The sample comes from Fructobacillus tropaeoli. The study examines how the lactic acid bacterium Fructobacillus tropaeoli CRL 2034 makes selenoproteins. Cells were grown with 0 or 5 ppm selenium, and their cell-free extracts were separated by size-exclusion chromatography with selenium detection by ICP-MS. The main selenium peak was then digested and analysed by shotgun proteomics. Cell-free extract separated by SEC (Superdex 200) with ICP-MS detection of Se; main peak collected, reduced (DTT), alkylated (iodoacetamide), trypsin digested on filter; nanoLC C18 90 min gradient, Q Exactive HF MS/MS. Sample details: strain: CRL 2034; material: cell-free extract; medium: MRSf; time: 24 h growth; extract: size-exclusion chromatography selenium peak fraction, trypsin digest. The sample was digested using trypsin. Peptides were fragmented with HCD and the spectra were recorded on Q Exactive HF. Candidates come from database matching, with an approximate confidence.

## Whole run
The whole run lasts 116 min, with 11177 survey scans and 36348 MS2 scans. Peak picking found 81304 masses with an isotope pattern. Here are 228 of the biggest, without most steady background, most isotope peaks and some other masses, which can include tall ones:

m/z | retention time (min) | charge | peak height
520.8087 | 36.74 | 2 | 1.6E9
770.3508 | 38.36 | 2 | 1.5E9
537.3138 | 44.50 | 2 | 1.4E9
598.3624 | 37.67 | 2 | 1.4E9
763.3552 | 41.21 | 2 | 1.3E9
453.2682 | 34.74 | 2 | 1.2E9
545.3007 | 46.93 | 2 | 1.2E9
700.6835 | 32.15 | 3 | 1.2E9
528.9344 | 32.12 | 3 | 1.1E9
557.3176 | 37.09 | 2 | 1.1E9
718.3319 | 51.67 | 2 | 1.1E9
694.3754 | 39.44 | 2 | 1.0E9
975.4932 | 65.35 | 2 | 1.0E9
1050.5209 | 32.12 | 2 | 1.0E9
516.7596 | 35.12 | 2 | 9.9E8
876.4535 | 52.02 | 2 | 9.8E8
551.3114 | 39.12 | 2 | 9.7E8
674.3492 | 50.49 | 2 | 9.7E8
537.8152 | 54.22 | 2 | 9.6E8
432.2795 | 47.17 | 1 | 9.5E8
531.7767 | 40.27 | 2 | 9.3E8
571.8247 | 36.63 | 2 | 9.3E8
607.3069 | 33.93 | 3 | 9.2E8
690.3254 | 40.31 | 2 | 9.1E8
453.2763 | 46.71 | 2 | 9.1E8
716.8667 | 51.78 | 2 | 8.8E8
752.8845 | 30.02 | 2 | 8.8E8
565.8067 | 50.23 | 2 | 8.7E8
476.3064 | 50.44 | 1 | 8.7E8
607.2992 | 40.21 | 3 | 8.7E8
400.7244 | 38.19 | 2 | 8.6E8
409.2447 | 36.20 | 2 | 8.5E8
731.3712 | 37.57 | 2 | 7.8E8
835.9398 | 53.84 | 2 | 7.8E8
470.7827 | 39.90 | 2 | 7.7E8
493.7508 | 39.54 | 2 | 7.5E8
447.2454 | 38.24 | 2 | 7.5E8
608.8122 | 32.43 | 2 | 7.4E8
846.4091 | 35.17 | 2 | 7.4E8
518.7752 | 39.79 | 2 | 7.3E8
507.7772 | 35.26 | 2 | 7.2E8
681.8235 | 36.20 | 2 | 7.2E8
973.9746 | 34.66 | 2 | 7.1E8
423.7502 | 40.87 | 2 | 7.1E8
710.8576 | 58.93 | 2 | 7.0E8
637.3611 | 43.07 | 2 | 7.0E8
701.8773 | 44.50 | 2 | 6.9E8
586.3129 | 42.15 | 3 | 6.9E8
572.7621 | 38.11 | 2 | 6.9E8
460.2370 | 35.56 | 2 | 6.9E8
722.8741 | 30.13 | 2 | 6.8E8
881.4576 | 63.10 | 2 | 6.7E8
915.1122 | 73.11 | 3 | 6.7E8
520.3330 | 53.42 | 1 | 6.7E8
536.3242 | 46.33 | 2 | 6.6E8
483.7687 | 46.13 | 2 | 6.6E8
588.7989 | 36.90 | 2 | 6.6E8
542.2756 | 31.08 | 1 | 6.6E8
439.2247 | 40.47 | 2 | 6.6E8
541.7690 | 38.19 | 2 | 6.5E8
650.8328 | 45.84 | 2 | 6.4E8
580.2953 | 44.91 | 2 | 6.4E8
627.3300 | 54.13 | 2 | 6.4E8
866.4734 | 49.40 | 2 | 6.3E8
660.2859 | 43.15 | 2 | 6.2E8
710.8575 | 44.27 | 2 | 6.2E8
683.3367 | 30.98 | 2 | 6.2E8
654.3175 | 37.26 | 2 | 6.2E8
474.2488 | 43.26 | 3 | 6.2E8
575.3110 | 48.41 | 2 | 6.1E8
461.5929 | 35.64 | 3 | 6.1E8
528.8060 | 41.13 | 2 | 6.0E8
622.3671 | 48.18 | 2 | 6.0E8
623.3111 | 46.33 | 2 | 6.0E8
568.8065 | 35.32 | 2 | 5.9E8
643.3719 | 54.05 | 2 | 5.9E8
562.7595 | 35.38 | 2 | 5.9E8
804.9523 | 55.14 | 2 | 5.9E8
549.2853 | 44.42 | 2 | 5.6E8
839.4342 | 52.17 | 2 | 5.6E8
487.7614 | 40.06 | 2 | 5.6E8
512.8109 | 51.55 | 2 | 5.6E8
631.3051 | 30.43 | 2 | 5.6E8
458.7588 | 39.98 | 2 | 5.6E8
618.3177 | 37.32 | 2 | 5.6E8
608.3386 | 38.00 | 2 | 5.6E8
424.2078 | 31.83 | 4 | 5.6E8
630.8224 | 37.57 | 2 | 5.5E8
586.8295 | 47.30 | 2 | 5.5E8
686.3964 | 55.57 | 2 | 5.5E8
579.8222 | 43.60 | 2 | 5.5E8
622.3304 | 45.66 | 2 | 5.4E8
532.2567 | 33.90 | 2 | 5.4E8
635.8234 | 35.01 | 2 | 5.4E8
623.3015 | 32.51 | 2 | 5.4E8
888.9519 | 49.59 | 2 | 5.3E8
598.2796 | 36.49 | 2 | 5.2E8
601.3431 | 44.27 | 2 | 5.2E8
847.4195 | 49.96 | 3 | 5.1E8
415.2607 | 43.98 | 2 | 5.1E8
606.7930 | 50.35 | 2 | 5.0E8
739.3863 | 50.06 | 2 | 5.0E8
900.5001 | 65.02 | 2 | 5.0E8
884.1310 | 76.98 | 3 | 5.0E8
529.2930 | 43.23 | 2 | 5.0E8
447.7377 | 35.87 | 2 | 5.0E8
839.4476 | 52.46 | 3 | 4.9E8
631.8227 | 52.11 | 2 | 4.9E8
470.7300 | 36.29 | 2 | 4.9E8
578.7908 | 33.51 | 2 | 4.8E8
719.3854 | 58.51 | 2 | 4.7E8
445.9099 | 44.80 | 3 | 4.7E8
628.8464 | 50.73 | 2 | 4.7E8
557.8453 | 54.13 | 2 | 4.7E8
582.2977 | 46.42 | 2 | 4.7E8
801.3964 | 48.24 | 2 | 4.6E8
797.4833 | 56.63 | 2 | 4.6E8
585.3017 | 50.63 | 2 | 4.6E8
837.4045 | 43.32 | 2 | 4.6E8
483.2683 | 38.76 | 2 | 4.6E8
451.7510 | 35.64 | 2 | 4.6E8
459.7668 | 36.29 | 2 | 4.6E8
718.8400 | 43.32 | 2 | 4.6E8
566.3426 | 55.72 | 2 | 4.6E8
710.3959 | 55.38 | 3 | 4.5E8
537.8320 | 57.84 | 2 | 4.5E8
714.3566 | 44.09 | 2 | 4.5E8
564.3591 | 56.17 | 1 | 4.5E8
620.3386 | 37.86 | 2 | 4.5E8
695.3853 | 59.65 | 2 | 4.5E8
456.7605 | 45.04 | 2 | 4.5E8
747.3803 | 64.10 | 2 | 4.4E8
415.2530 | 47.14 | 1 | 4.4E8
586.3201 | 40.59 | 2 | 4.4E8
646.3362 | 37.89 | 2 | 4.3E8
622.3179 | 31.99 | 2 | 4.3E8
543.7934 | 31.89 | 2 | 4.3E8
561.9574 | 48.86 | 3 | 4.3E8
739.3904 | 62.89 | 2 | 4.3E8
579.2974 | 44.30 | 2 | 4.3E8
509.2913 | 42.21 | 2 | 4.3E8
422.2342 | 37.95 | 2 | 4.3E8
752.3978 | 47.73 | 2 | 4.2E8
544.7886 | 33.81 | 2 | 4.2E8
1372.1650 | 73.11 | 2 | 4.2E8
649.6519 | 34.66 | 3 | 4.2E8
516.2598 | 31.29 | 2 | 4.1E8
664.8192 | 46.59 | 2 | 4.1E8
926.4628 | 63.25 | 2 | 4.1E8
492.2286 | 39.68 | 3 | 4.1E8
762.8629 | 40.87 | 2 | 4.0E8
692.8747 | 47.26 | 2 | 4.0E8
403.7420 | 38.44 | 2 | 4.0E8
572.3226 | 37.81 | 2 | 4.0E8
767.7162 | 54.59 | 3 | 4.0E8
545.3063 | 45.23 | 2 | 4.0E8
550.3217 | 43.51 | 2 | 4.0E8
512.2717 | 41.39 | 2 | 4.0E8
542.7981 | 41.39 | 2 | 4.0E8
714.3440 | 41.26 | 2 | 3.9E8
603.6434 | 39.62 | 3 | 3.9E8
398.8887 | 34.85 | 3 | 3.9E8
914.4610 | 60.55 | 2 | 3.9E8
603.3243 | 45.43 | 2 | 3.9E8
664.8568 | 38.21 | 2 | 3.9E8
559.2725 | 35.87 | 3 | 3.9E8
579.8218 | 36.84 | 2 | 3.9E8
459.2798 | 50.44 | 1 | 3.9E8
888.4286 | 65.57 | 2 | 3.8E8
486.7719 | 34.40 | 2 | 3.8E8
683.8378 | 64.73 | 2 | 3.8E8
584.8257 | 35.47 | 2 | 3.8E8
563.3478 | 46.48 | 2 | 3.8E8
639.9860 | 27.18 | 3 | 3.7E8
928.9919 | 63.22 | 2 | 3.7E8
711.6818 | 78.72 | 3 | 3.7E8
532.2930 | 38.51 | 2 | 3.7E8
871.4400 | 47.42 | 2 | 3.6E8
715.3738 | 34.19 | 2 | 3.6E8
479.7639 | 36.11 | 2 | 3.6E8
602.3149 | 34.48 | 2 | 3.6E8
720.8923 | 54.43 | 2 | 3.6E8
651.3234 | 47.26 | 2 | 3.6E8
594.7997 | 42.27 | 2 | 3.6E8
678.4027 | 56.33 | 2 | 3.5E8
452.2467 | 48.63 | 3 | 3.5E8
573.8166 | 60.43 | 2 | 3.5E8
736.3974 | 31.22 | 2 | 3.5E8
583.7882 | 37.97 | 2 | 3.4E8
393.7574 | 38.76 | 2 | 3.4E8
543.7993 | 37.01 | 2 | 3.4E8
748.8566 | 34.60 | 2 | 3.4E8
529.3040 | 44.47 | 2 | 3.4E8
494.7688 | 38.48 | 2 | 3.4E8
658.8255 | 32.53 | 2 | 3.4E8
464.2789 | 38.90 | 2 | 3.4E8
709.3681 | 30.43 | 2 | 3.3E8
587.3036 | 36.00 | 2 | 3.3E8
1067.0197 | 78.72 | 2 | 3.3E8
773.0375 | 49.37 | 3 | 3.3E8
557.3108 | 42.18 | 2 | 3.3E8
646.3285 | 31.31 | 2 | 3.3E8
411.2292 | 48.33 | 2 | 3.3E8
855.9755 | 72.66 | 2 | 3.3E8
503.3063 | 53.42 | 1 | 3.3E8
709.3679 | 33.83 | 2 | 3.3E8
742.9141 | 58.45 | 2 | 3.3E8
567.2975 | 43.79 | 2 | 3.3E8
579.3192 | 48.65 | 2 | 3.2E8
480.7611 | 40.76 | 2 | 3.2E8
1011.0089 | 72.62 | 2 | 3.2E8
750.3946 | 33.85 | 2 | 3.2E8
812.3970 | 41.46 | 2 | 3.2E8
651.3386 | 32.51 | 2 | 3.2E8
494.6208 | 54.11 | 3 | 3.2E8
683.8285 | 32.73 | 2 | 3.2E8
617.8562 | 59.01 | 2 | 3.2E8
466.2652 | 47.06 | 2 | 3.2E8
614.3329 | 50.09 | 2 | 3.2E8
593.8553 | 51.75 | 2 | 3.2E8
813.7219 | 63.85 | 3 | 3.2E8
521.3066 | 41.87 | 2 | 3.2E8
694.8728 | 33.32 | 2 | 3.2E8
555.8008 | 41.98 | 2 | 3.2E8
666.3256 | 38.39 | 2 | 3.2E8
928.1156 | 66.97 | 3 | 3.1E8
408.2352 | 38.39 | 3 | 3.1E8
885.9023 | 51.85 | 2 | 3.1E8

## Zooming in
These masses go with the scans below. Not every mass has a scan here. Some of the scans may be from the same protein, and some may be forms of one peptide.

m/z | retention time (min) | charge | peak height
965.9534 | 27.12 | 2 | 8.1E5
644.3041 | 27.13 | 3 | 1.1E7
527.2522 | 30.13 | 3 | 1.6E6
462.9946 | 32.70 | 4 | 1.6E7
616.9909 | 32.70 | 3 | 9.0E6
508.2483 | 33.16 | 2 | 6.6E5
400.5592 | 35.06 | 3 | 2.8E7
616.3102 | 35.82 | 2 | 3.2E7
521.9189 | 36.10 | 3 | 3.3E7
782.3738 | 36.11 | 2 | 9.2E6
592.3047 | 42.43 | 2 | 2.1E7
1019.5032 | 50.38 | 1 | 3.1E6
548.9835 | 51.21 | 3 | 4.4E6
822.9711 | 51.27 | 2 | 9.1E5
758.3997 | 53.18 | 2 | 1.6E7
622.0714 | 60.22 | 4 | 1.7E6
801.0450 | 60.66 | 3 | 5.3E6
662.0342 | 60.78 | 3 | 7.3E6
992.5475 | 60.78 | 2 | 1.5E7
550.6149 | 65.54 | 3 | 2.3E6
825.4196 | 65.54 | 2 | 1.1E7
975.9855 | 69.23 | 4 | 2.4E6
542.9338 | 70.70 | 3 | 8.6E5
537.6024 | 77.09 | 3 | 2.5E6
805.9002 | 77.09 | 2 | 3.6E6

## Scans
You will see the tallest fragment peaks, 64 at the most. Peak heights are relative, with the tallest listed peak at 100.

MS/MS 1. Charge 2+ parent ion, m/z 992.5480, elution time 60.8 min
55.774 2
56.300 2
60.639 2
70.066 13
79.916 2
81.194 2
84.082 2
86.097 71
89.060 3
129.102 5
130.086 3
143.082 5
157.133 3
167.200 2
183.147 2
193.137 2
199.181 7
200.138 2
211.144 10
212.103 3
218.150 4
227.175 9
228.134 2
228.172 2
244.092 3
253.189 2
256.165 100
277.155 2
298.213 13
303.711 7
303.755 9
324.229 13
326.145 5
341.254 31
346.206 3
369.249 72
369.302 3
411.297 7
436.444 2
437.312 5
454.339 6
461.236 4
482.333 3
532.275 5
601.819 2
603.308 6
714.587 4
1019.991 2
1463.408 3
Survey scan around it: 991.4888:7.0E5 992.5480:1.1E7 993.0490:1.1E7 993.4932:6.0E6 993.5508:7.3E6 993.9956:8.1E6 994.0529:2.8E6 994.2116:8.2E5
Proposed sequence: AAIILPNNSNIFLAADQAK (0.99)
From: Predicted kinase related to dihydroxyacetone kinase (YloV) (R53137_KAKDMLNK_00317, A0ABM9MPF5)
Ion assignments:
  256.165 b3+
  369.249 b4+
  86.097 L/I immonium
  341.254 a4+
  70.066 P immonium
  298.213 int. AII
  324.229 int. ILP
  211.144 int. LP
  227.175 int. II
  199.181 int. II-CO
  411.297 int. AIIL
  603.308 y6+
  454.339 a5+
  437.312 int. IILP
  326.145 int. PNN
  129.102 y1-H2O+
  143.082 b2+
  532.275 y5+
  461.236 y4+
  218.150 y2+
  212.103 int. PN
  482.333 b5+
  244.092 int. DQ
  346.206 y3+
  130.086 y1-NH3+
  228.172 a3+
  200.138 y2-H2O+
  84.082 K-NH3 immonium
  228.134 int. NI
  183.147 int. LP-CO

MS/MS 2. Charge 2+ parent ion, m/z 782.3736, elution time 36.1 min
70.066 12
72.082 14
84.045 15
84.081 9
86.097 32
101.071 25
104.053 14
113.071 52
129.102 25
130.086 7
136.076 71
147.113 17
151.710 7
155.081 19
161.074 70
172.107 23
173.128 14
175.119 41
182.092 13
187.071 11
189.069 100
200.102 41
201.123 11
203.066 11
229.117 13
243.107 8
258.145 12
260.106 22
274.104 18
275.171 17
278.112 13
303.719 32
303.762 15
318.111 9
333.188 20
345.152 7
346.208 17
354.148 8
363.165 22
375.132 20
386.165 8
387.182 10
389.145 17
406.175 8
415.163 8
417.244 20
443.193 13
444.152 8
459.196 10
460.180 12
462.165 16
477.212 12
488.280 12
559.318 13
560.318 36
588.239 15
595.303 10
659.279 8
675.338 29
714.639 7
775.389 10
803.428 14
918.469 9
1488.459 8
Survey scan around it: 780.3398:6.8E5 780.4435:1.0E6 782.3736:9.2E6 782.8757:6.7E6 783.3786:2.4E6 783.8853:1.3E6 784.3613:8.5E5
Proposed sequence: GMADSLADKDNLSAR (0.99)
From: Predicted kinase related to dihydroxyacetone kinase (YloV) (R53137_KAKDMLNK_00317, A0ABM9MPF5)
Ion assignments:
  189.069 b2+
  161.074 a2+
  175.119 y1+
  560.318 y5+
  86.097 L/I immonium
  675.338 y6+
  260.106 b3+
  333.188 y3+
  375.132 b4+
  274.104 int. ADS
  462.165 b5+
  104.053 M immonium
  803.428 y7+
  595.303 y11++
  318.111 int. MAD
  84.081 K-NH3 immonium
  918.469 y8+
  444.152 b5-H2O+
Apparently also in the isolation window: QAYNQALTDAAAAQK/2 at m/z 782.39, with y1+ 147.113, b2+ 200.102, y2+ 275.171, y3+ 346.208, b3+ 363.165, y4+ 417.244, y5+ 488.280, y6+ 559.318, y8+ 775.389

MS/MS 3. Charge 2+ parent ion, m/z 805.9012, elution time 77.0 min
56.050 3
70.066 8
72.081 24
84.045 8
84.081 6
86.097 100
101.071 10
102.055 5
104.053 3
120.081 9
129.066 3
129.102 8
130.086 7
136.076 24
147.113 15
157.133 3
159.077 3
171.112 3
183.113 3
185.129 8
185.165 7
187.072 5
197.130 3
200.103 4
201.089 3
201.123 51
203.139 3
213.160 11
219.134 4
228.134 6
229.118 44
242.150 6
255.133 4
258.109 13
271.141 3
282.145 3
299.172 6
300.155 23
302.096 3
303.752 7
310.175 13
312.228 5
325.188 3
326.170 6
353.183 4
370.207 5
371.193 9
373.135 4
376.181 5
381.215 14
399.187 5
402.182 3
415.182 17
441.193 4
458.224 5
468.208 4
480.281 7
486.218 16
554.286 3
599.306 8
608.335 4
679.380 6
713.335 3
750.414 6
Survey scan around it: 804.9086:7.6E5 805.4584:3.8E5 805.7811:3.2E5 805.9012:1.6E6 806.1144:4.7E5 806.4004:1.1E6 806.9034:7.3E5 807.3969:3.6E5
Proposed sequence: DLADALMMAAQVAYK (0.99)
From: Predicted kinase related to dihydroxyacetone kinase (YloV) (R53137_KAKDMLNK_00317, A0ABM9MPF5)
Ion assignments:
  86.097 L/I immonium
  201.123 a2+
  229.118 b2+
  136.076 Y immonium
  72.081 V immonium
  300.155 b3+
  415.182 b4+
  486.218 b5+
  147.113 y1+
  381.215 y3+
  310.175 y2+
  258.109 int. ADA
  101.071 Q immonium
  371.193 int. LADA
  129.102 y1-H2O+
  185.129 int. LA
  599.306 b6+
  84.045 Q-NH3 immonium
  130.086 y1-NH3+
  480.281 y4+
  84.081 K-NH3 immonium
  228.134 int. QV
  679.380 y6+
  299.172 int. AQV
  750.414 y7+
  187.072 int. AD
  370.207 int. AAQV
  458.224 a5+
  468.208 b5-H2O+
  608.335 y5+
  200.103 int. AQ
  104.053 M immonium
  402.182 int. MAAQ
  157.133 int. LA-CO
  271.141 int. AAQ
  282.145 b3-H2O+
  171.112 int. VA
  159.077 int. AD-CO

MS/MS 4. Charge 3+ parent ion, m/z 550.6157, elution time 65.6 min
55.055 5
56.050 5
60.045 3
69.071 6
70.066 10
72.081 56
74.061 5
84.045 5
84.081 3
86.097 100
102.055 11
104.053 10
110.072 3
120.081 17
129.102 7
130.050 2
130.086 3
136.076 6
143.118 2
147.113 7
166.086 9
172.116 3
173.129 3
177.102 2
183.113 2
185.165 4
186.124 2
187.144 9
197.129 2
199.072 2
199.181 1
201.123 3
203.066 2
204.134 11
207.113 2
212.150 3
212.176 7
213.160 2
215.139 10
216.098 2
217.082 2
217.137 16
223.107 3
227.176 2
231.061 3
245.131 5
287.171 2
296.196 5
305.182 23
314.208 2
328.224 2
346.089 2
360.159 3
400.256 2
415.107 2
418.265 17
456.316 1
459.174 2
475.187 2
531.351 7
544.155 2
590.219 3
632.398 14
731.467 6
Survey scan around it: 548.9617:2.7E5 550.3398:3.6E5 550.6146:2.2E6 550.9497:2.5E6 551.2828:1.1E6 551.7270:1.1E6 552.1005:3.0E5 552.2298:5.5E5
Proposed sequence: MLDDDSEIVTIITGK (0.99)
From: Predicted kinase related to dihydroxyacetone kinase (YloV) (R53137_KAKDMLNK_00317, A0ABM9MPF5)
Ion assignments:
  86.097 L/I immonium
  72.081 V immonium
  305.182 y3+
  418.265 y4+
  217.137 a2+
  632.398 y6+
  102.055 E immonium
  204.134 y2+
  104.053 M immonium
  215.139 int. TI
  187.144 int. TI-CO
  147.113 y1+
  129.102 y1-H2O+
  531.351 y5+
  731.467 y7+
  74.061 y1++
  84.045 E-H2O immonium
  245.131 b2+
  296.196 int. IVT-H2O
  185.165 int. IV-CO
  201.123 y4-NH3++
  84.081 K-NH3 immonium
  231.061 int. DD
  60.045 S immonium
  590.219 b5+
  130.086 y1-NH3+
  360.159 b3+
  199.072 int. SE-H2O
  346.089 int. DDD
  217.082 int. SE
  197.129 int. TI-H2O
  186.124 y2-H2O+
  287.171 y3-H2O+
  459.174 int. LDDD
  400.256 y4-H2O+
  475.187 b4+
  213.160 int. IV
  328.224 int. TII
  203.066 int. DS
  314.208 int. IVT
  227.176 int. II
  199.181 int. II-CO

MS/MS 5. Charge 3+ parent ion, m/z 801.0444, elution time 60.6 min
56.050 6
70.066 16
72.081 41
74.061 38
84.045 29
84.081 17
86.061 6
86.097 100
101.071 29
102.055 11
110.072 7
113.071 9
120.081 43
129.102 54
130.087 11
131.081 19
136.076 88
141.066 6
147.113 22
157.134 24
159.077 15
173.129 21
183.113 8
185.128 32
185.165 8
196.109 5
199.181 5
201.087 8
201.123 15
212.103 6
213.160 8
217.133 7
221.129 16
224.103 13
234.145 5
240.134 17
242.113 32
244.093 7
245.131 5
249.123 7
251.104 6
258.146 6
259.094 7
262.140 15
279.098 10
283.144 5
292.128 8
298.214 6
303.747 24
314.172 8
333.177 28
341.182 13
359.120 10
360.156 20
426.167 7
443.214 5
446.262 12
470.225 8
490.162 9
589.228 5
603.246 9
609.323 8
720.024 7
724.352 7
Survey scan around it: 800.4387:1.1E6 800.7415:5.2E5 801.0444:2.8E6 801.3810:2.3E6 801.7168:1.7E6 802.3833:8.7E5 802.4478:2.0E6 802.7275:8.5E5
Proposed sequence: GTTVEKPFDYQTFYDYIADK (0.90)
From: Predicted kinase related to dihydroxyacetone kinase (YloV) (R53137_KAKDMLNK_00317, A0ABM9MPF5)
Ion assignments:
  86.097 L/I immonium
  136.076 Y immonium
  129.102 y1-H2O+
  120.081 F immonium
  72.081 V immonium
  74.061 y1++
  185.128 int. IA
  242.113 b3-H2O+
  84.045 E-H2O immonium
  101.071 Q immonium
  333.177 y3+
  157.134 int. IA-CO
  147.113 y1+
  173.129 int. TV-CO
  360.156 int. PFD
  131.081 a2+
  84.081 K-NH3 immonium
  240.134 int. EK-H2O
  70.066 P immonium
  221.129 int. TF-CO
  262.140 y2+
  201.123 int. TV
  159.077 b2+
  341.182 b4-H2O+
  446.262 y4+
  130.087 y1-NH3+
  102.055 E immonium
  279.098 int. DY
  609.323 y5+
  183.113 int. TV-H2O
  292.128 int. YQ
  470.225 b5-H2O+
  249.123 int. TF
  724.352 y6+
  426.167 int. FDY
  217.133 int. PF-CO
  141.066 b2-H2O+
  251.104 int. DY-CO
  258.146 int. EK
  589.228 int. FYDY
  245.131 int. PF

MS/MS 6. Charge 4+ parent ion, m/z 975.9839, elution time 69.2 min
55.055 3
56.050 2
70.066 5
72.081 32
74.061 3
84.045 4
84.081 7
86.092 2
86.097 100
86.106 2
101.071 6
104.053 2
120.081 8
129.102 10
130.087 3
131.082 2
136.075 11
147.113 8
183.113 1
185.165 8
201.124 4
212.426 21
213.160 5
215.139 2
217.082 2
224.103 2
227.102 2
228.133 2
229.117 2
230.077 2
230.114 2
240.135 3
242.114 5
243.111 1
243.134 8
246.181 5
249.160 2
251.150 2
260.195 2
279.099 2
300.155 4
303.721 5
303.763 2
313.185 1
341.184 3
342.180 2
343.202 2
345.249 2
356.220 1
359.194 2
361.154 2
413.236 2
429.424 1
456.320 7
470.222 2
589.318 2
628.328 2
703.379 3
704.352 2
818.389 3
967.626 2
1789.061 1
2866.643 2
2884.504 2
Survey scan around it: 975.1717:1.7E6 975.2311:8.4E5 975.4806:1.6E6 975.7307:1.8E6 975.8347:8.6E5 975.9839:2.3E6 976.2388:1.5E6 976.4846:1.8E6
Proposed sequence: GTTVEKPFDYQTFYDYIADKGDSLLVINDEDVVK with an M+3 precursor (0.60); else something unlisted (0.40)
From: Predicted kinase related to dihydroxyacetone kinase (YloV) (R53137_KAKDMLNK_00317, A0ABM9MPF5), if the peptide is right
Ion assignments:
  86.097 L/I immonium
  72.081 V immonium
  136.075 Y immonium
  129.102 y1-H2O+
  185.165 int. LV-CO
  120.081 F immonium
  147.113 y1+
  84.081 K-NH3 immonium
  101.071 Q immonium
  213.160 int. LV
  70.066 P immonium
  242.114 b3-H2O+
  246.181 y2+
  300.155 b6-NH3++
  201.124 int. TV
  84.045 E-H2O immonium
  130.087 y1-NH3+
  74.061 y1++
  818.389 y7+
  341.184 b4-H2O+
  704.352 y6+
  228.133 int. IN
  470.222 b5-H2O+
  230.114 int. QT
  589.318 y5+
  279.099 int. DY
  345.249 y3+
  229.117 int. VE
  131.082 a2+
  230.077 int. ND
  359.194 b4+
  183.113 int. TV-H2O

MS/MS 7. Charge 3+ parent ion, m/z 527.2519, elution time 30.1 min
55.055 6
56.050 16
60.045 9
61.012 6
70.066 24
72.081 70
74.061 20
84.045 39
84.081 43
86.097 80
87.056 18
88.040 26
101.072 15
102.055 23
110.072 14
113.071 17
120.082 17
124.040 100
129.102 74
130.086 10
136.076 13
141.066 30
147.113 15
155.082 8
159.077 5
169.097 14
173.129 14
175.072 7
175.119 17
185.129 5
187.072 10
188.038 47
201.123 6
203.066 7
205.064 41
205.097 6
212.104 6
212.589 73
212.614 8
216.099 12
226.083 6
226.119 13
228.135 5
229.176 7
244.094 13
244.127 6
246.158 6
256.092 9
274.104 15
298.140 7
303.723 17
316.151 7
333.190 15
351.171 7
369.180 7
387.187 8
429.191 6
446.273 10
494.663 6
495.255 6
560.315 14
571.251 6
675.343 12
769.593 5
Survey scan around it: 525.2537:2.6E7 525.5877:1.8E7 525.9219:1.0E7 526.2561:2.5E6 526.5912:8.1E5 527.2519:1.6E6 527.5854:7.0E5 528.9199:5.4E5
Compared with scan 2, the neutral mass is about 16.00 Da heavier. The peaks in common include that scan's y1+, y3+, y5+ and y6+. Shifted by that mass: that scan's b2+ to 205.064.
Proposed sequence: GM[Oxidation]ADSLADKDNLSAR (0.99)
From: Predicted kinase related to dihydroxyacetone kinase (YloV) (R53137_KAKDMLNK_00317, A0ABM9MPF5)
Ion assignments:
  86.097 L/I immonium
  84.081 K-NH3 immonium
  205.064 b2+
  141.066 b2-CH4SO+
  88.040 D immonium
  87.056 N immonium
  175.119 y1+
  333.190 y3+
  560.315 y5+
  675.343 y6+
  446.273 y4+
  60.045 S immonium
  212.104 b3-CH4SO+
  495.255 y9++
  246.158 y2+

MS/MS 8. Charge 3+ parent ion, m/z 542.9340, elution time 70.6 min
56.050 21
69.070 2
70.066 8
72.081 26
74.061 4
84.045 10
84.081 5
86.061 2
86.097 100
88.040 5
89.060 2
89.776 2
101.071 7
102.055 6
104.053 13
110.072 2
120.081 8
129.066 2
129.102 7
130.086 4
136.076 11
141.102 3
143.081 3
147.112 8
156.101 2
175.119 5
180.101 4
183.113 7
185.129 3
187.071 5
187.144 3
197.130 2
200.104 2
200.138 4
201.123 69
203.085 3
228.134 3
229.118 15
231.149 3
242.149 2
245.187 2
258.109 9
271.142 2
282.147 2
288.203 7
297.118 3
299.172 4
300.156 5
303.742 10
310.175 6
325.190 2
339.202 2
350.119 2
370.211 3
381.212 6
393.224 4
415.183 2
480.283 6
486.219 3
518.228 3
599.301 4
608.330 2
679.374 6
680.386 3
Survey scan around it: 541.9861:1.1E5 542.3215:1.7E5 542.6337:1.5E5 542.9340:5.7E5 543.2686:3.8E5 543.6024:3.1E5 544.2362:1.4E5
Against scan 3, this peptide measures about 15.99 Da heavier. Shared peaks include scan 3's b5+, b6+, y1+, y2+, y3+, y4+, y5+ and y6+.
Proposed sequence: DLADALM[Oxidation]MAAQVAYK (0.55); else DLADALMM[Oxidation]AAQVAYK (0.45)
The doubt is over which residue is modified.
From: Predicted kinase related to dihydroxyacetone kinase (YloV) (R53137_KAKDMLNK_00317, A0ABM9MPF5)
Ion assignments (top candidate):
  86.097 L/I immonium
  201.123 a2+
  72.081 V immonium
  229.118 b2+
  104.053 M immonium
  136.076 Y immonium
  84.045 Q-NH3 immonium
  258.109 int. ADA
  147.112 y1+
  129.102 y1-H2O+
  101.071 Q immonium
  679.374 y6+
  310.175 y2+
  381.212 y3+
  480.283 y4+
  88.040 a1+
  300.156 b3+
  84.081 K-NH3 immonium
  187.071 int. AD
  299.172 int. AQV
  599.301 b6+
  130.086 y1-NH3+
  74.061 y1++
  200.138 int. QV-CO
  203.085 int. MA
  228.134 int. QV
  486.219 b5+
  185.129 int. LA
  143.081 int. AA
  200.104 int. AQ
  271.142 int. AAQ
  415.183 b4+
  350.119 int. M[Oxidation]MA
  608.330 y5+
  282.147 b3-H2O+

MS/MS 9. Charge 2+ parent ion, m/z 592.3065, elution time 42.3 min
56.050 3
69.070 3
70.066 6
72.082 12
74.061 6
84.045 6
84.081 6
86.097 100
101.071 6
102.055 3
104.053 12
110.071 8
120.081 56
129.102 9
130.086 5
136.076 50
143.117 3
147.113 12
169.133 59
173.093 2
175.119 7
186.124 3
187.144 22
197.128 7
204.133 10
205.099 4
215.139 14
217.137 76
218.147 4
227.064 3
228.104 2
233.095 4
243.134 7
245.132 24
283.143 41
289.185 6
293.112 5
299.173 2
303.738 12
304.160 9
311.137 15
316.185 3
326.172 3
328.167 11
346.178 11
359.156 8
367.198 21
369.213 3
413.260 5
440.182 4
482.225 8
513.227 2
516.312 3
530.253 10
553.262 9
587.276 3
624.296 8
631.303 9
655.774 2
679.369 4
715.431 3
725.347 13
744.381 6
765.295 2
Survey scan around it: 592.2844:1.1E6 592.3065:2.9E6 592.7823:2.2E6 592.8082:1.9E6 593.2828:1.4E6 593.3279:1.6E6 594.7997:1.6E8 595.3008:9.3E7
Proposed sequence: IMTITAADYGK (0.99)
From: Predicted kinase related to dihydroxyacetone kinase (YloV) (R53137_KAKDMLNK_00317, A0ABM9MPF5)
Ion assignments:
  86.097 L/I immonium
  217.137 a2+
  136.076 Y immonium
  245.132 b2+
  187.144 int. TI-CO
  367.198 y3+
  215.139 int. TI
  725.347 y7+
  104.053 M immonium
  147.113 y1+
  346.178 b3+
  328.167 b3-H2O+
  204.133 y2+
  129.102 y1-H2O+
  553.262 y5+
  482.225 y4+
  624.296 y6+
  359.156 int. TAAD
  197.128 int. TI-H2O
  84.081 K-NH3 immonium
  74.061 T immonium
  130.086 y1-NH3+
  233.095 int. MT
  205.099 int. MT-CO
  316.185 int. TIT
  186.124 y2-H2O+
  173.093 int. TA

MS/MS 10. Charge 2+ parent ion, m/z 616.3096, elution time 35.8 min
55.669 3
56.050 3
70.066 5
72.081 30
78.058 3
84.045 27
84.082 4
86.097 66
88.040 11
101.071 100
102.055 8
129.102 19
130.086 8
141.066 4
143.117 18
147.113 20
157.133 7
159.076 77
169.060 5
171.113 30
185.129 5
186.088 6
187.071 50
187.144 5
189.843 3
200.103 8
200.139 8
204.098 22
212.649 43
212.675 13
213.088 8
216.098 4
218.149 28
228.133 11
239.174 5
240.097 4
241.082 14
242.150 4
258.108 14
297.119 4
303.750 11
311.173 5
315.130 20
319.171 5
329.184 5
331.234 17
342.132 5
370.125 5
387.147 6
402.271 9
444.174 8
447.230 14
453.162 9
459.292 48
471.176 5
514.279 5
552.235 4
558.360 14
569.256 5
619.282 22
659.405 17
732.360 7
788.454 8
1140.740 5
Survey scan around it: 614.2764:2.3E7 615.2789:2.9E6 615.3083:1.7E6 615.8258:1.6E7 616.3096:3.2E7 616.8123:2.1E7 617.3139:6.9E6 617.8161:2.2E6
Proposed sequence: DAQEETVGALAK (0.99)
From: Predicted kinase related to dihydroxyacetone kinase (YloV) (R53137_KAKDMLNK_00317, A0ABM9MPF5)
Ion assignments:
  101.071 Q immonium
  159.076 a2+
  86.097 L/I immonium
  187.071 b2+
  459.292 y5+
  72.081 V immonium
  218.149 y2+
  84.045 E-H2O immonium
  147.113 y1+
  315.130 b3+
  129.102 y1-H2O+
  659.405 y7+
  331.234 y3+
  558.360 y6+
  258.108 int. QE
  88.040 a1+
  228.133 int. VGA
  402.271 y4+
  102.055 E immonium
  130.086 y1-NH3+
  788.454 y8+
  200.103 int. AQ
  444.174 b4+
  200.139 y2-H2O+
  157.133 int. AL-CO
  169.060 b2-H2O+
  514.279 y10-H2O++
  185.129 int. AL
  329.184 int. TVGA
  242.150 int. GAL
  84.082 K-NH3 immonium
  297.119 b3-H2O+
  240.097 int. QE-H2O
Apparently also in the isolation window: VALNTLGDQGSR/2 at m/z 615.83, with b2+ 171.113, y3+ 319.171, y4+ 447.230, y6+ 619.282, y7+ 732.360

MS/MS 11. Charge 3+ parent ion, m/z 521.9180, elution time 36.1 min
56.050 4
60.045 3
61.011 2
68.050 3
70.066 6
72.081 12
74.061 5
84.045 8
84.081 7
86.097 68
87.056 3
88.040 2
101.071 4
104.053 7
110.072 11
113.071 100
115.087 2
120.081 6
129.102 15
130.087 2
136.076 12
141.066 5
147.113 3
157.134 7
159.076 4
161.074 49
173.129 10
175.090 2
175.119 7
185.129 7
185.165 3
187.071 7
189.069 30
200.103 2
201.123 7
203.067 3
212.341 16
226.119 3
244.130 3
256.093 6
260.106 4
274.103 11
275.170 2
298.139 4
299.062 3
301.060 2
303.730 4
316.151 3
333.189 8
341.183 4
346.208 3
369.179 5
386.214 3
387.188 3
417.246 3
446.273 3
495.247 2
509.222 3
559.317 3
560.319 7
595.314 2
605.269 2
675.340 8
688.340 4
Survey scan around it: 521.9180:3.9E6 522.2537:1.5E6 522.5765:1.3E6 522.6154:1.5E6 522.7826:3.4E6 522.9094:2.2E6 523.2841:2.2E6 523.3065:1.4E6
The same neutral mass as scan 2, at another charge and at about the same time. The peaks in common include scan 2's b2+, b3+, y1+, y3+, y5+, y6+ and y11++.
Proposed sequence: GMADSLADKDNLSAR (0.99)
From: Predicted kinase related to dihydroxyacetone kinase (YloV) (R53137_KAKDMLNK_00317, A0ABM9MPF5)
Ion assignments:
  86.097 L/I immonium
  161.074 a2+
  189.069 b2+
  274.103 int. ADS
  333.189 y3+
  675.340 y6+
  560.319 y5+
  84.081 K-NH3 immonium
  104.053 M immonium
  175.119 y1+
  256.093 int. ADS-H2O
  298.139 int. DSL-H2O
  260.106 b3+
  688.340 y13++
  387.188 int. ADSL
  316.151 int. DSL
  446.273 y4+
  87.056 N immonium
  60.045 S immonium
  88.040 D immonium
  595.314 y11++
  495.247 y9++

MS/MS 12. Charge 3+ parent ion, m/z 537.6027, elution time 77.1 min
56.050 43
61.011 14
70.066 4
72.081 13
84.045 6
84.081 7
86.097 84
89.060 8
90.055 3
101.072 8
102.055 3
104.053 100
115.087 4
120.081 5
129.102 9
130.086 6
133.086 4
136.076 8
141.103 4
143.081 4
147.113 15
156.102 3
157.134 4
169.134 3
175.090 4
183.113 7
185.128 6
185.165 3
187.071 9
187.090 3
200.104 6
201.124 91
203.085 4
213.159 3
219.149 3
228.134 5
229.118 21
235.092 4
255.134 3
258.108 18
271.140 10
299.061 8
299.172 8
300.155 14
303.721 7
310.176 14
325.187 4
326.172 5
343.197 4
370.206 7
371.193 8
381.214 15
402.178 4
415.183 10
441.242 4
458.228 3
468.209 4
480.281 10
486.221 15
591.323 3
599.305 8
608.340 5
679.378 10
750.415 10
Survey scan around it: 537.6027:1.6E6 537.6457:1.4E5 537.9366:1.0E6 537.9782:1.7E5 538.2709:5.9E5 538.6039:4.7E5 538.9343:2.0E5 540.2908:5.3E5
Same neutral mass as scan 3, at another charge and at about the same time. The peaks in common include scan 3's b6+, y1+, y2+, y3+, y4+, y5+, y6+ and y7+.
Proposed sequence: DLADALMMAAQVAYK (0.99)
From: Predicted kinase related to dihydroxyacetone kinase (YloV) (R53137_KAKDMLNK_00317, A0ABM9MPF5)
Ion assignments:
  104.053 M immonium
  201.124 a2+
  86.097 L/I immonium
  229.118 b2+
  258.108 int. ADA
  381.214 y3+
  147.113 y1+
  486.221 b5+
  300.155 b3+
  310.176 y2+
  72.081 V immonium
  750.415 y7+
  480.281 y4+
  415.183 b4+
  271.140 int. AAQ
  679.378 y6+
  187.071 int. AD
  129.102 y1-H2O+
  101.072 Q immonium
  136.076 Y immonium
  299.172 int. AQV
  599.305 b6+
  371.193 int. LADA
  370.206 int. AAQV
  84.081 K-NH3 immonium
  185.128 int. LA
  130.086 y1-NH3+
  200.104 int. AQ
  84.045 Q-NH3 immonium
  608.340 y5+
  228.134 int. QV
  115.087 int. AA-CO
  175.090 int. MA-CO
  143.081 int. AA
  157.134 int. LA-CO
  402.178 int. MAAQ
  203.085 int. MA
  468.209 b5-H2O+
  458.228 a5+

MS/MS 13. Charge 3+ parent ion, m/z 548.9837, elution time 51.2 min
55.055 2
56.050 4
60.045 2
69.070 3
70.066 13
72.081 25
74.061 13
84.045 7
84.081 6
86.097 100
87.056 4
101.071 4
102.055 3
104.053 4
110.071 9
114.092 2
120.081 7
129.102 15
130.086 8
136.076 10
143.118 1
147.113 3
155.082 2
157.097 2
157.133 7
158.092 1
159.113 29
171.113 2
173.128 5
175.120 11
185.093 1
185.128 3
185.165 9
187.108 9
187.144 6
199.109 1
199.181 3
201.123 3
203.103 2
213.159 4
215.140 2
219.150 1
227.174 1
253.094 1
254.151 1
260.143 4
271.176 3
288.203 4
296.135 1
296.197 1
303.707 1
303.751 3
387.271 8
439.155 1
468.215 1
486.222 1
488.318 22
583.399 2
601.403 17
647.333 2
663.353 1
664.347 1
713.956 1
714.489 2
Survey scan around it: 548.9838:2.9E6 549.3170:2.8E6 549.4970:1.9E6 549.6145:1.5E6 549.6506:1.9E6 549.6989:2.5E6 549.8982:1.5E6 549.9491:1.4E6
Proposed sequence: SVMKPTEGTILTVIR (0.99)
From: Predicted kinase related to dihydroxyacetone kinase (YloV) (R53137_KAKDMLNK_00317, A0ABM9MPF5)
Ion assignments:
  86.097 L/I immonium
  159.113 a2+
  72.081 V immonium
  488.318 y4+
  601.403 y5+
  74.061 T immonium
  70.066 P immonium
  175.120 y1+
  185.165 int. VI-CO
  187.108 b2+
  387.271 y3+
  84.045 E-H2O immonium
  187.144 int. TI-CO
  84.081 K-NH3 immonium
  173.128 int. TV-CO
  213.159 int. VI
  104.053 M immonium
  260.143 int. MK
  288.203 y2+
  271.176 y2-NH3+
  102.055 E immonium
  201.123 int. TV
  199.181 int. IL-CO
  215.140 int. TI
  60.045 a1+
  171.113 int. PT-CO
  714.489 y6+
  583.399 y5-H2O+
  158.092 y1-NH3+
  227.174 int. IL
  486.222 int. PTEGT
  199.109 int. PT

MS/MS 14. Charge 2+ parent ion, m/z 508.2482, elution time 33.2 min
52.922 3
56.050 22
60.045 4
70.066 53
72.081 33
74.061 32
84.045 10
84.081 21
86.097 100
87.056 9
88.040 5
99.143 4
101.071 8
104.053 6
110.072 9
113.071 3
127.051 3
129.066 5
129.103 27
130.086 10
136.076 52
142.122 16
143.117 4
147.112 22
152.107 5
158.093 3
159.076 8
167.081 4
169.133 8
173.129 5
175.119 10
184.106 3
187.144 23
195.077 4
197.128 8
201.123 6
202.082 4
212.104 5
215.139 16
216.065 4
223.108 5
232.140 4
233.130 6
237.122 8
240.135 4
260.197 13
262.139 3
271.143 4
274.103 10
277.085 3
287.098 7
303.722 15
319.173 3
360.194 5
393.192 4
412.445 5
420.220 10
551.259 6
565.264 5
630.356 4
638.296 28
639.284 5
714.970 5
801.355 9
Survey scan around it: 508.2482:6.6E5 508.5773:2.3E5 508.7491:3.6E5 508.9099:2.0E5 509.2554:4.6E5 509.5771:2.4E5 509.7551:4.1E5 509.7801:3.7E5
Proposed sequence: LTYSMTGSR (0.99)
From: NlpC_P60 family (NlpC) (R53137_KAKDMLNK_01436, A0ABM9N0R0)
Ion assignments:
  86.097 L/I immonium
  136.076 Y immonium
  74.061 T immonium
  638.296 y6+
  187.144 a2+
  215.139 b2+
  175.119 y1+
  420.220 y4+
  801.355 y7+
  197.128 b2-H2O+
  104.053 M immonium
  551.259 y5+
  360.194 b3-H2O+
  60.045 S immonium
  319.173 y3+
  158.093 y1-NH3+

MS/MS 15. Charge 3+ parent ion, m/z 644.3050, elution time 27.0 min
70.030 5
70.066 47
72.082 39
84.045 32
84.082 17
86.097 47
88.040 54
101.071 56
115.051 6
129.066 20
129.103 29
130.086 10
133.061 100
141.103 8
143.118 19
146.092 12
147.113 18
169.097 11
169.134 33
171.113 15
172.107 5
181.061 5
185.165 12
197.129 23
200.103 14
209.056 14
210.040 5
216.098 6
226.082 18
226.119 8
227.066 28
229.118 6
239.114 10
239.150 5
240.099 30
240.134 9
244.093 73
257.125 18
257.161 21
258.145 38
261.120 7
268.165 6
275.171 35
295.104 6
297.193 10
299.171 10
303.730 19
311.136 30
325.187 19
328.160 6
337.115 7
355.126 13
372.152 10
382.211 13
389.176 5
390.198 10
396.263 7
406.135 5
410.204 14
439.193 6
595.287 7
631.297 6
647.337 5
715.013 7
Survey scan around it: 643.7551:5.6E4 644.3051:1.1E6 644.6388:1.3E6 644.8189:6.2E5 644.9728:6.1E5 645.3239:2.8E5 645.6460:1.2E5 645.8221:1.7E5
Proposed sequence: DQQQAVIDEQEKEDQK (0.90)
From: Predicted kinase related to dihydroxyacetone kinase (YloV) (R53137_KAKDMLNK_00317, A0ABM9MPF5)
Ion assignments:
  244.093 b2+
  101.071 Q immonium
  88.040 a1+
  86.097 L/I immonium
  72.082 V immonium
  258.145 y2-NH3+
  275.171 y2+
  84.045 E-H2O immonium
  129.103 y1-H2O+
  227.066 b2-NH3+
  257.161 y2-H2O+
  147.113 y1+
  226.082 b2-H2O+
  84.082 K-NH3 immonium
  355.126 b3-NH3+
  299.171 int. QAV
  390.198 y3+
  372.152 b3+
  130.086 y1-NH3+
  328.160 int. QQA
  216.098 a2+
  631.297 y10++
  647.337 y5+

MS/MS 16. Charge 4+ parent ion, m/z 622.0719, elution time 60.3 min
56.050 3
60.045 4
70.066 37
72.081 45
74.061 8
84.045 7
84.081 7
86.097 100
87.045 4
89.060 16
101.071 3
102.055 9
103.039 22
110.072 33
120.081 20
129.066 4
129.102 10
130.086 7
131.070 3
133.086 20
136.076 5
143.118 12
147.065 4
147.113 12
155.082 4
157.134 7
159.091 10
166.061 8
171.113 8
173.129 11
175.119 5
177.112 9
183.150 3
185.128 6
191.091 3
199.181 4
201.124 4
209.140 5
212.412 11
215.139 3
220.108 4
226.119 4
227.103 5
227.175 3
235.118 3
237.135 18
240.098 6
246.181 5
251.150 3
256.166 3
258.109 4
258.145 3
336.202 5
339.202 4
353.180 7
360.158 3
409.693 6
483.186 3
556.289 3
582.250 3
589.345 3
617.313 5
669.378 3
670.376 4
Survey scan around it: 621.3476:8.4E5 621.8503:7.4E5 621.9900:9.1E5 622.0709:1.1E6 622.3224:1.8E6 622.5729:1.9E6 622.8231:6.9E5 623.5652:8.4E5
Proposed sequence: VHVHTEDPGAIIHWGGEFGSLVK (0.90)
From: Predicted kinase related to dihydroxyacetone kinase (YloV) (R53137_KAKDMLNK_00317, A0ABM9MPF5)
Ion assignments:
  86.097 L/I immonium
  72.081 V immonium
  70.066 P immonium
  110.072 H immonium
  120.081 F immonium
  237.135 b2+
  147.113 y1+
  173.129 int. SL-CO
  159.091 W immonium
  129.102 y1-H2O+
  102.055 E immonium
  74.061 y1++
  84.081 K-NH3 immonium
  157.134 int. AI-CO
  84.045 E-H2O immonium
  130.086 y1-NH3+
  409.693 b7++
  185.128 int. AI
  209.140 a2+
  336.202 b3+
  246.181 y2+
  339.202 int. PGAI
  129.066 int. GA
  60.045 S immonium
  155.082 int. PG
  201.124 int. SL
  199.181 int. II-CO
  226.119 int. PGA
  227.175 int. II
  258.145 int. GSL
  101.071 int. GA-CO
  215.139 y4-NH3++
  251.150 int. IH
  589.345 int. PGAIIH
  483.186 int. HTED

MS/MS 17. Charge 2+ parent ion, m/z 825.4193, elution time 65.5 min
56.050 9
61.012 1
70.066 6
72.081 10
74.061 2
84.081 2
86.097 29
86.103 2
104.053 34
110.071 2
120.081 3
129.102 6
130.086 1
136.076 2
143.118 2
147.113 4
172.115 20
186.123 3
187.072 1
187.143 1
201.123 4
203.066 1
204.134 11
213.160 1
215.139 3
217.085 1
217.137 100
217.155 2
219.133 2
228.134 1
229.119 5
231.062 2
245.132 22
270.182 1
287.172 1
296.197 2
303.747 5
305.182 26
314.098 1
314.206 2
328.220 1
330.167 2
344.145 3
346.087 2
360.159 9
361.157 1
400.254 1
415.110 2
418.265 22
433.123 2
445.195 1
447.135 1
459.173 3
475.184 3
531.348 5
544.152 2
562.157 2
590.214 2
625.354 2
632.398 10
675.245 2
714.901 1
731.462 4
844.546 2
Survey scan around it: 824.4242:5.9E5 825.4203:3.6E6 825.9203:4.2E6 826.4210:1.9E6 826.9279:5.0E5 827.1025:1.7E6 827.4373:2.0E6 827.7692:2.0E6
The same neutral mass as scan 4, at another charge and at about the same time. Shared peaks include scan 4's b5+, y1+, y2+, y3+, y4+, y5+, y6+ and y7+.
Proposed sequence: MLDDDSEIVTIITGK (0.99)
From: Predicted kinase related to dihydroxyacetone kinase (YloV) (R53137_KAKDMLNK_00317, A0ABM9MPF5)
Ion assignments:
  217.137 a2+
  104.053 M immonium
  86.097 L/I immonium
  305.182 y3+
  245.132 b2+
  418.265 y4+
  204.134 y2+
  632.398 y6+
  72.081 V immonium
  360.159 b3+
  129.102 y1-H2O+
  531.348 y5+
  229.119 int. LD
  147.113 y1+
  731.462 y7+
  201.123 int. VT
  344.145 int. LDD
  215.139 int. TI
  186.123 y2-H2O+
  475.184 b4+
  459.173 int. LDDD
  231.062 int. DD
  84.081 K-NH3 immonium
  296.197 int. IVT-H2O
  844.546 y8+
  74.061 T immonium
  314.206 int. IVT
  346.087 int. DDD
  433.123 int. DDDS
  590.214 b5+
  330.167 int. SEI
  287.172 y3-H2O+
  130.086 y1-NH3+
  400.254 y4-H2O+
  213.160 int. IV
  203.066 int. DS
  187.143 int. TI-CO
  328.220 int. TII
  447.135 int. DDSE
  445.195 int. DSEI

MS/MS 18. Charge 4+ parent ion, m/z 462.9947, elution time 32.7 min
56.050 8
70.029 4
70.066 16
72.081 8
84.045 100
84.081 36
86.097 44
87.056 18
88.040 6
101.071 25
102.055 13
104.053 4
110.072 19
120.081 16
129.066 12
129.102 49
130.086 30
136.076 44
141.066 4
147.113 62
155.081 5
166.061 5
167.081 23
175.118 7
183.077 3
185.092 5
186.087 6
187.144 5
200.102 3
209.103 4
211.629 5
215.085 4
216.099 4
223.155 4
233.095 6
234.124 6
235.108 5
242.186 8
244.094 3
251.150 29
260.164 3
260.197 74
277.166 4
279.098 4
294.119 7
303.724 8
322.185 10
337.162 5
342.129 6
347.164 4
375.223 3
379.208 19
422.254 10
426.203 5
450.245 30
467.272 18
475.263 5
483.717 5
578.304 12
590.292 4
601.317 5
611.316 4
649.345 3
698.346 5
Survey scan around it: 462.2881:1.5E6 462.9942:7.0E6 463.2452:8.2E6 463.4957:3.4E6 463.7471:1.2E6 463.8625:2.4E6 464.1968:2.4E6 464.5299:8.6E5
Proposed sequence: LHAGAQANESLRPEDIK (0.99)
From: Predicted kinase related to dihydroxyacetone kinase (YloV) (R53137_KAKDMLNK_00317, A0ABM9MPF5)
Ion assignments:
  84.045 E-H2O immonium
  260.197 y2+
  147.113 y1+
  129.102 y1-H2O+
  86.097 L/I immonium
  84.081 K-NH3 immonium
  130.086 y1-NH3+
  450.245 b5+
  251.150 b2+
  101.071 Q immonium
  379.208 b4+
  110.072 H immonium
  87.056 N immonium
  70.066 P immonium
  102.055 E immonium
  578.304 b6+
  422.254 a5+
  322.185 b3+
  242.186 y2-H2O+
  342.129 int. PED
  88.040 D immonium
  601.317 y5+
  337.162 int. HAGA
  223.155 a2+
  649.345 b7+
  375.223 y3+
  200.102 int. AGA

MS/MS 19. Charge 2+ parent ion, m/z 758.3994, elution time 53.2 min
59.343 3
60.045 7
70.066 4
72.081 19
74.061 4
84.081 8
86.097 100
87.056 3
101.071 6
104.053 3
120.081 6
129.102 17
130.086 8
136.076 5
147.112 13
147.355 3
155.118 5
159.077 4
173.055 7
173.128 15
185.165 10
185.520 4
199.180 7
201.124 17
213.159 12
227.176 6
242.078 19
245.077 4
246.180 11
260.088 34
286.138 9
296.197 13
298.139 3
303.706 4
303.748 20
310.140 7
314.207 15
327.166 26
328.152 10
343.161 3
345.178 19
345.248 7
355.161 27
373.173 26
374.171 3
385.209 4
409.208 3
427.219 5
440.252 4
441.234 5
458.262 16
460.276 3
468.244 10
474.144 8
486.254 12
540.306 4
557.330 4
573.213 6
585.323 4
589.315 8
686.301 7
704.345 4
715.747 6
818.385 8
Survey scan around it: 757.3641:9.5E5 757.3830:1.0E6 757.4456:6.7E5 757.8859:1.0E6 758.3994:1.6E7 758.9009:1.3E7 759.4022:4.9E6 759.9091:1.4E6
Proposed sequence: GDSLLVINDEDVVK (0.99)
From: Predicted kinase related to dihydroxyacetone kinase (YloV) (R53137_KAKDMLNK_00317, A0ABM9MPF5)
Ion assignments:
  86.097 L/I immonium
  260.088 b3+
  355.161 b4-H2O+
  373.173 b4+
  72.081 V immonium
  345.178 a4+
  242.078 b3-H2O+
  129.102 y1-H2O+
  201.124 int. SL
  458.262 a5+
  314.207 int. SLL
  173.128 int. SL-CO
  147.112 y1+
  296.197 int. SLL-H2O
  213.159 int. LV
  486.254 b5+
  246.180 y2+
  185.165 int. LV-CO
  468.244 b5-H2O+
  474.144 int. NDED
  589.315 y5+
  818.385 y7+
  130.086 y1-NH3+
  84.081 K-NH3 immonium
  345.248 y3+
  173.055 b2+
  60.045 S immonium
  199.180 int. LL-CO
  227.176 int. LL
  585.323 b6+
  557.330 a6+
  704.345 y6+
  245.077 int. DE
  87.056 N immonium
  343.161 int. IND
  460.276 y4+

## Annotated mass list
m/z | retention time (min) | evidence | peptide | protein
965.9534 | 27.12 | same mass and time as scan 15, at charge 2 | DQQQAVIDEQEKEDQK | Predicted kinase related to dihydroxyacetone kinase (YloV) (A0ABM9MPF5)
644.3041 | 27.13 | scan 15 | DQQQAVIDEQEKEDQK | Predicted kinase related to dihydroxyacetone kinase (YloV) (A0ABM9MPF5)
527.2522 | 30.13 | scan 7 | GM[Oxidation]ADSLADKDNLSAR | Predicted kinase related to dihydroxyacetone kinase (YloV) (A0ABM9MPF5)
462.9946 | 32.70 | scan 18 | LHAGAQANESLRPEDIK | Predicted kinase related to dihydroxyacetone kinase (YloV) (A0ABM9MPF5)
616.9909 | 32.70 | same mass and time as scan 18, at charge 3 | LHAGAQANESLRPEDIK | Predicted kinase related to dihydroxyacetone kinase (YloV) (A0ABM9MPF5)
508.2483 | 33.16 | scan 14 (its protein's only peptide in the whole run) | LTYSMTGSR | NlpC_P60 family (NlpC) (A0ABM9N0R0) (rests on one peptide)
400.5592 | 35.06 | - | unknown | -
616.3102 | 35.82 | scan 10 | DAQEETVGALAK | Predicted kinase related to dihydroxyacetone kinase (YloV) (A0ABM9MPF5)
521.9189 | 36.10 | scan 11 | GMADSLADKDNLSAR | Predicted kinase related to dihydroxyacetone kinase (YloV) (A0ABM9MPF5)
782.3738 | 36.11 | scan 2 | GMADSLADKDNLSAR | Predicted kinase related to dihydroxyacetone kinase (YloV) (A0ABM9MPF5)
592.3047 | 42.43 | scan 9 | IMTITAADYGK | Predicted kinase related to dihydroxyacetone kinase (YloV) (A0ABM9MPF5)
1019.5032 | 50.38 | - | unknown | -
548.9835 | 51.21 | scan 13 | SVMKPTEGTILTVIR | Predicted kinase related to dihydroxyacetone kinase (YloV) (A0ABM9MPF5)
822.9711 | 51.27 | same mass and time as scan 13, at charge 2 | SVMKPTEGTILTVIR | Predicted kinase related to dihydroxyacetone kinase (YloV) (A0ABM9MPF5)
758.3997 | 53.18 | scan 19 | GDSLLVINDEDVVK | Predicted kinase related to dihydroxyacetone kinase (YloV) (A0ABM9MPF5)
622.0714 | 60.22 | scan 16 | VHVHTEDPGAIIHWGGEFGSLVK | Predicted kinase related to dihydroxyacetone kinase (YloV) (A0ABM9MPF5)
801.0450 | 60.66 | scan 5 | GTTVEKPFDYQTFYDYIADK | Predicted kinase related to dihydroxyacetone kinase (YloV) (A0ABM9MPF5)
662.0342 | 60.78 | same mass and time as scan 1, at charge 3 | AAIILPNNSNIFLAADQAK | Predicted kinase related to dihydroxyacetone kinase (YloV) (A0ABM9MPF5)
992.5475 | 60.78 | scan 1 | AAIILPNNSNIFLAADQAK | Predicted kinase related to dihydroxyacetone kinase (YloV) (A0ABM9MPF5)
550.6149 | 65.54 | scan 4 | MLDDDSEIVTIITGK | Predicted kinase related to dihydroxyacetone kinase (YloV) (A0ABM9MPF5)
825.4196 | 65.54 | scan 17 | MLDDDSEIVTIITGK | Predicted kinase related to dihydroxyacetone kinase (YloV) (A0ABM9MPF5)
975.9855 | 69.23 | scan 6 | GTTVEKPFDYQTFYDYIADKGDSLLVINDEDVVK with an M+3 precursor (uncertain) | Predicted kinase related to dihydroxyacetone kinase (YloV) (A0ABM9MPF5), if the peptide is right
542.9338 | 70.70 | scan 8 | DLADALM[Oxidation]MAAQVAYK (site uncertain) | Predicted kinase related to dihydroxyacetone kinase (YloV) (A0ABM9MPF5)
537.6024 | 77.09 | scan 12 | DLADALMMAAQVAYK | Predicted kinase related to dihydroxyacetone kinase (YloV) (A0ABM9MPF5)
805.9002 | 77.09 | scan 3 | DLADALMMAAQVAYK | Predicted kinase related to dihydroxyacetone kinase (YloV) (A0ABM9MPF5)

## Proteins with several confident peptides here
- Scans 1, 2, 3, 4, 5, 7, 8, 9, 10, 11, 12, 13, 15, 16, 17, 18 and 19: 12 peptides of Predicted kinase related to dihydroxyacetone kinase (YloV) (R53137_KAKDMLNK_00317, A0ABM9MPF5). These scans cover residues 6-16, 62-73, 97-141, 230-246, 260-316, 324-339, 401-419 and 514-528 of its 568 residues. Scan 6 may belong here too.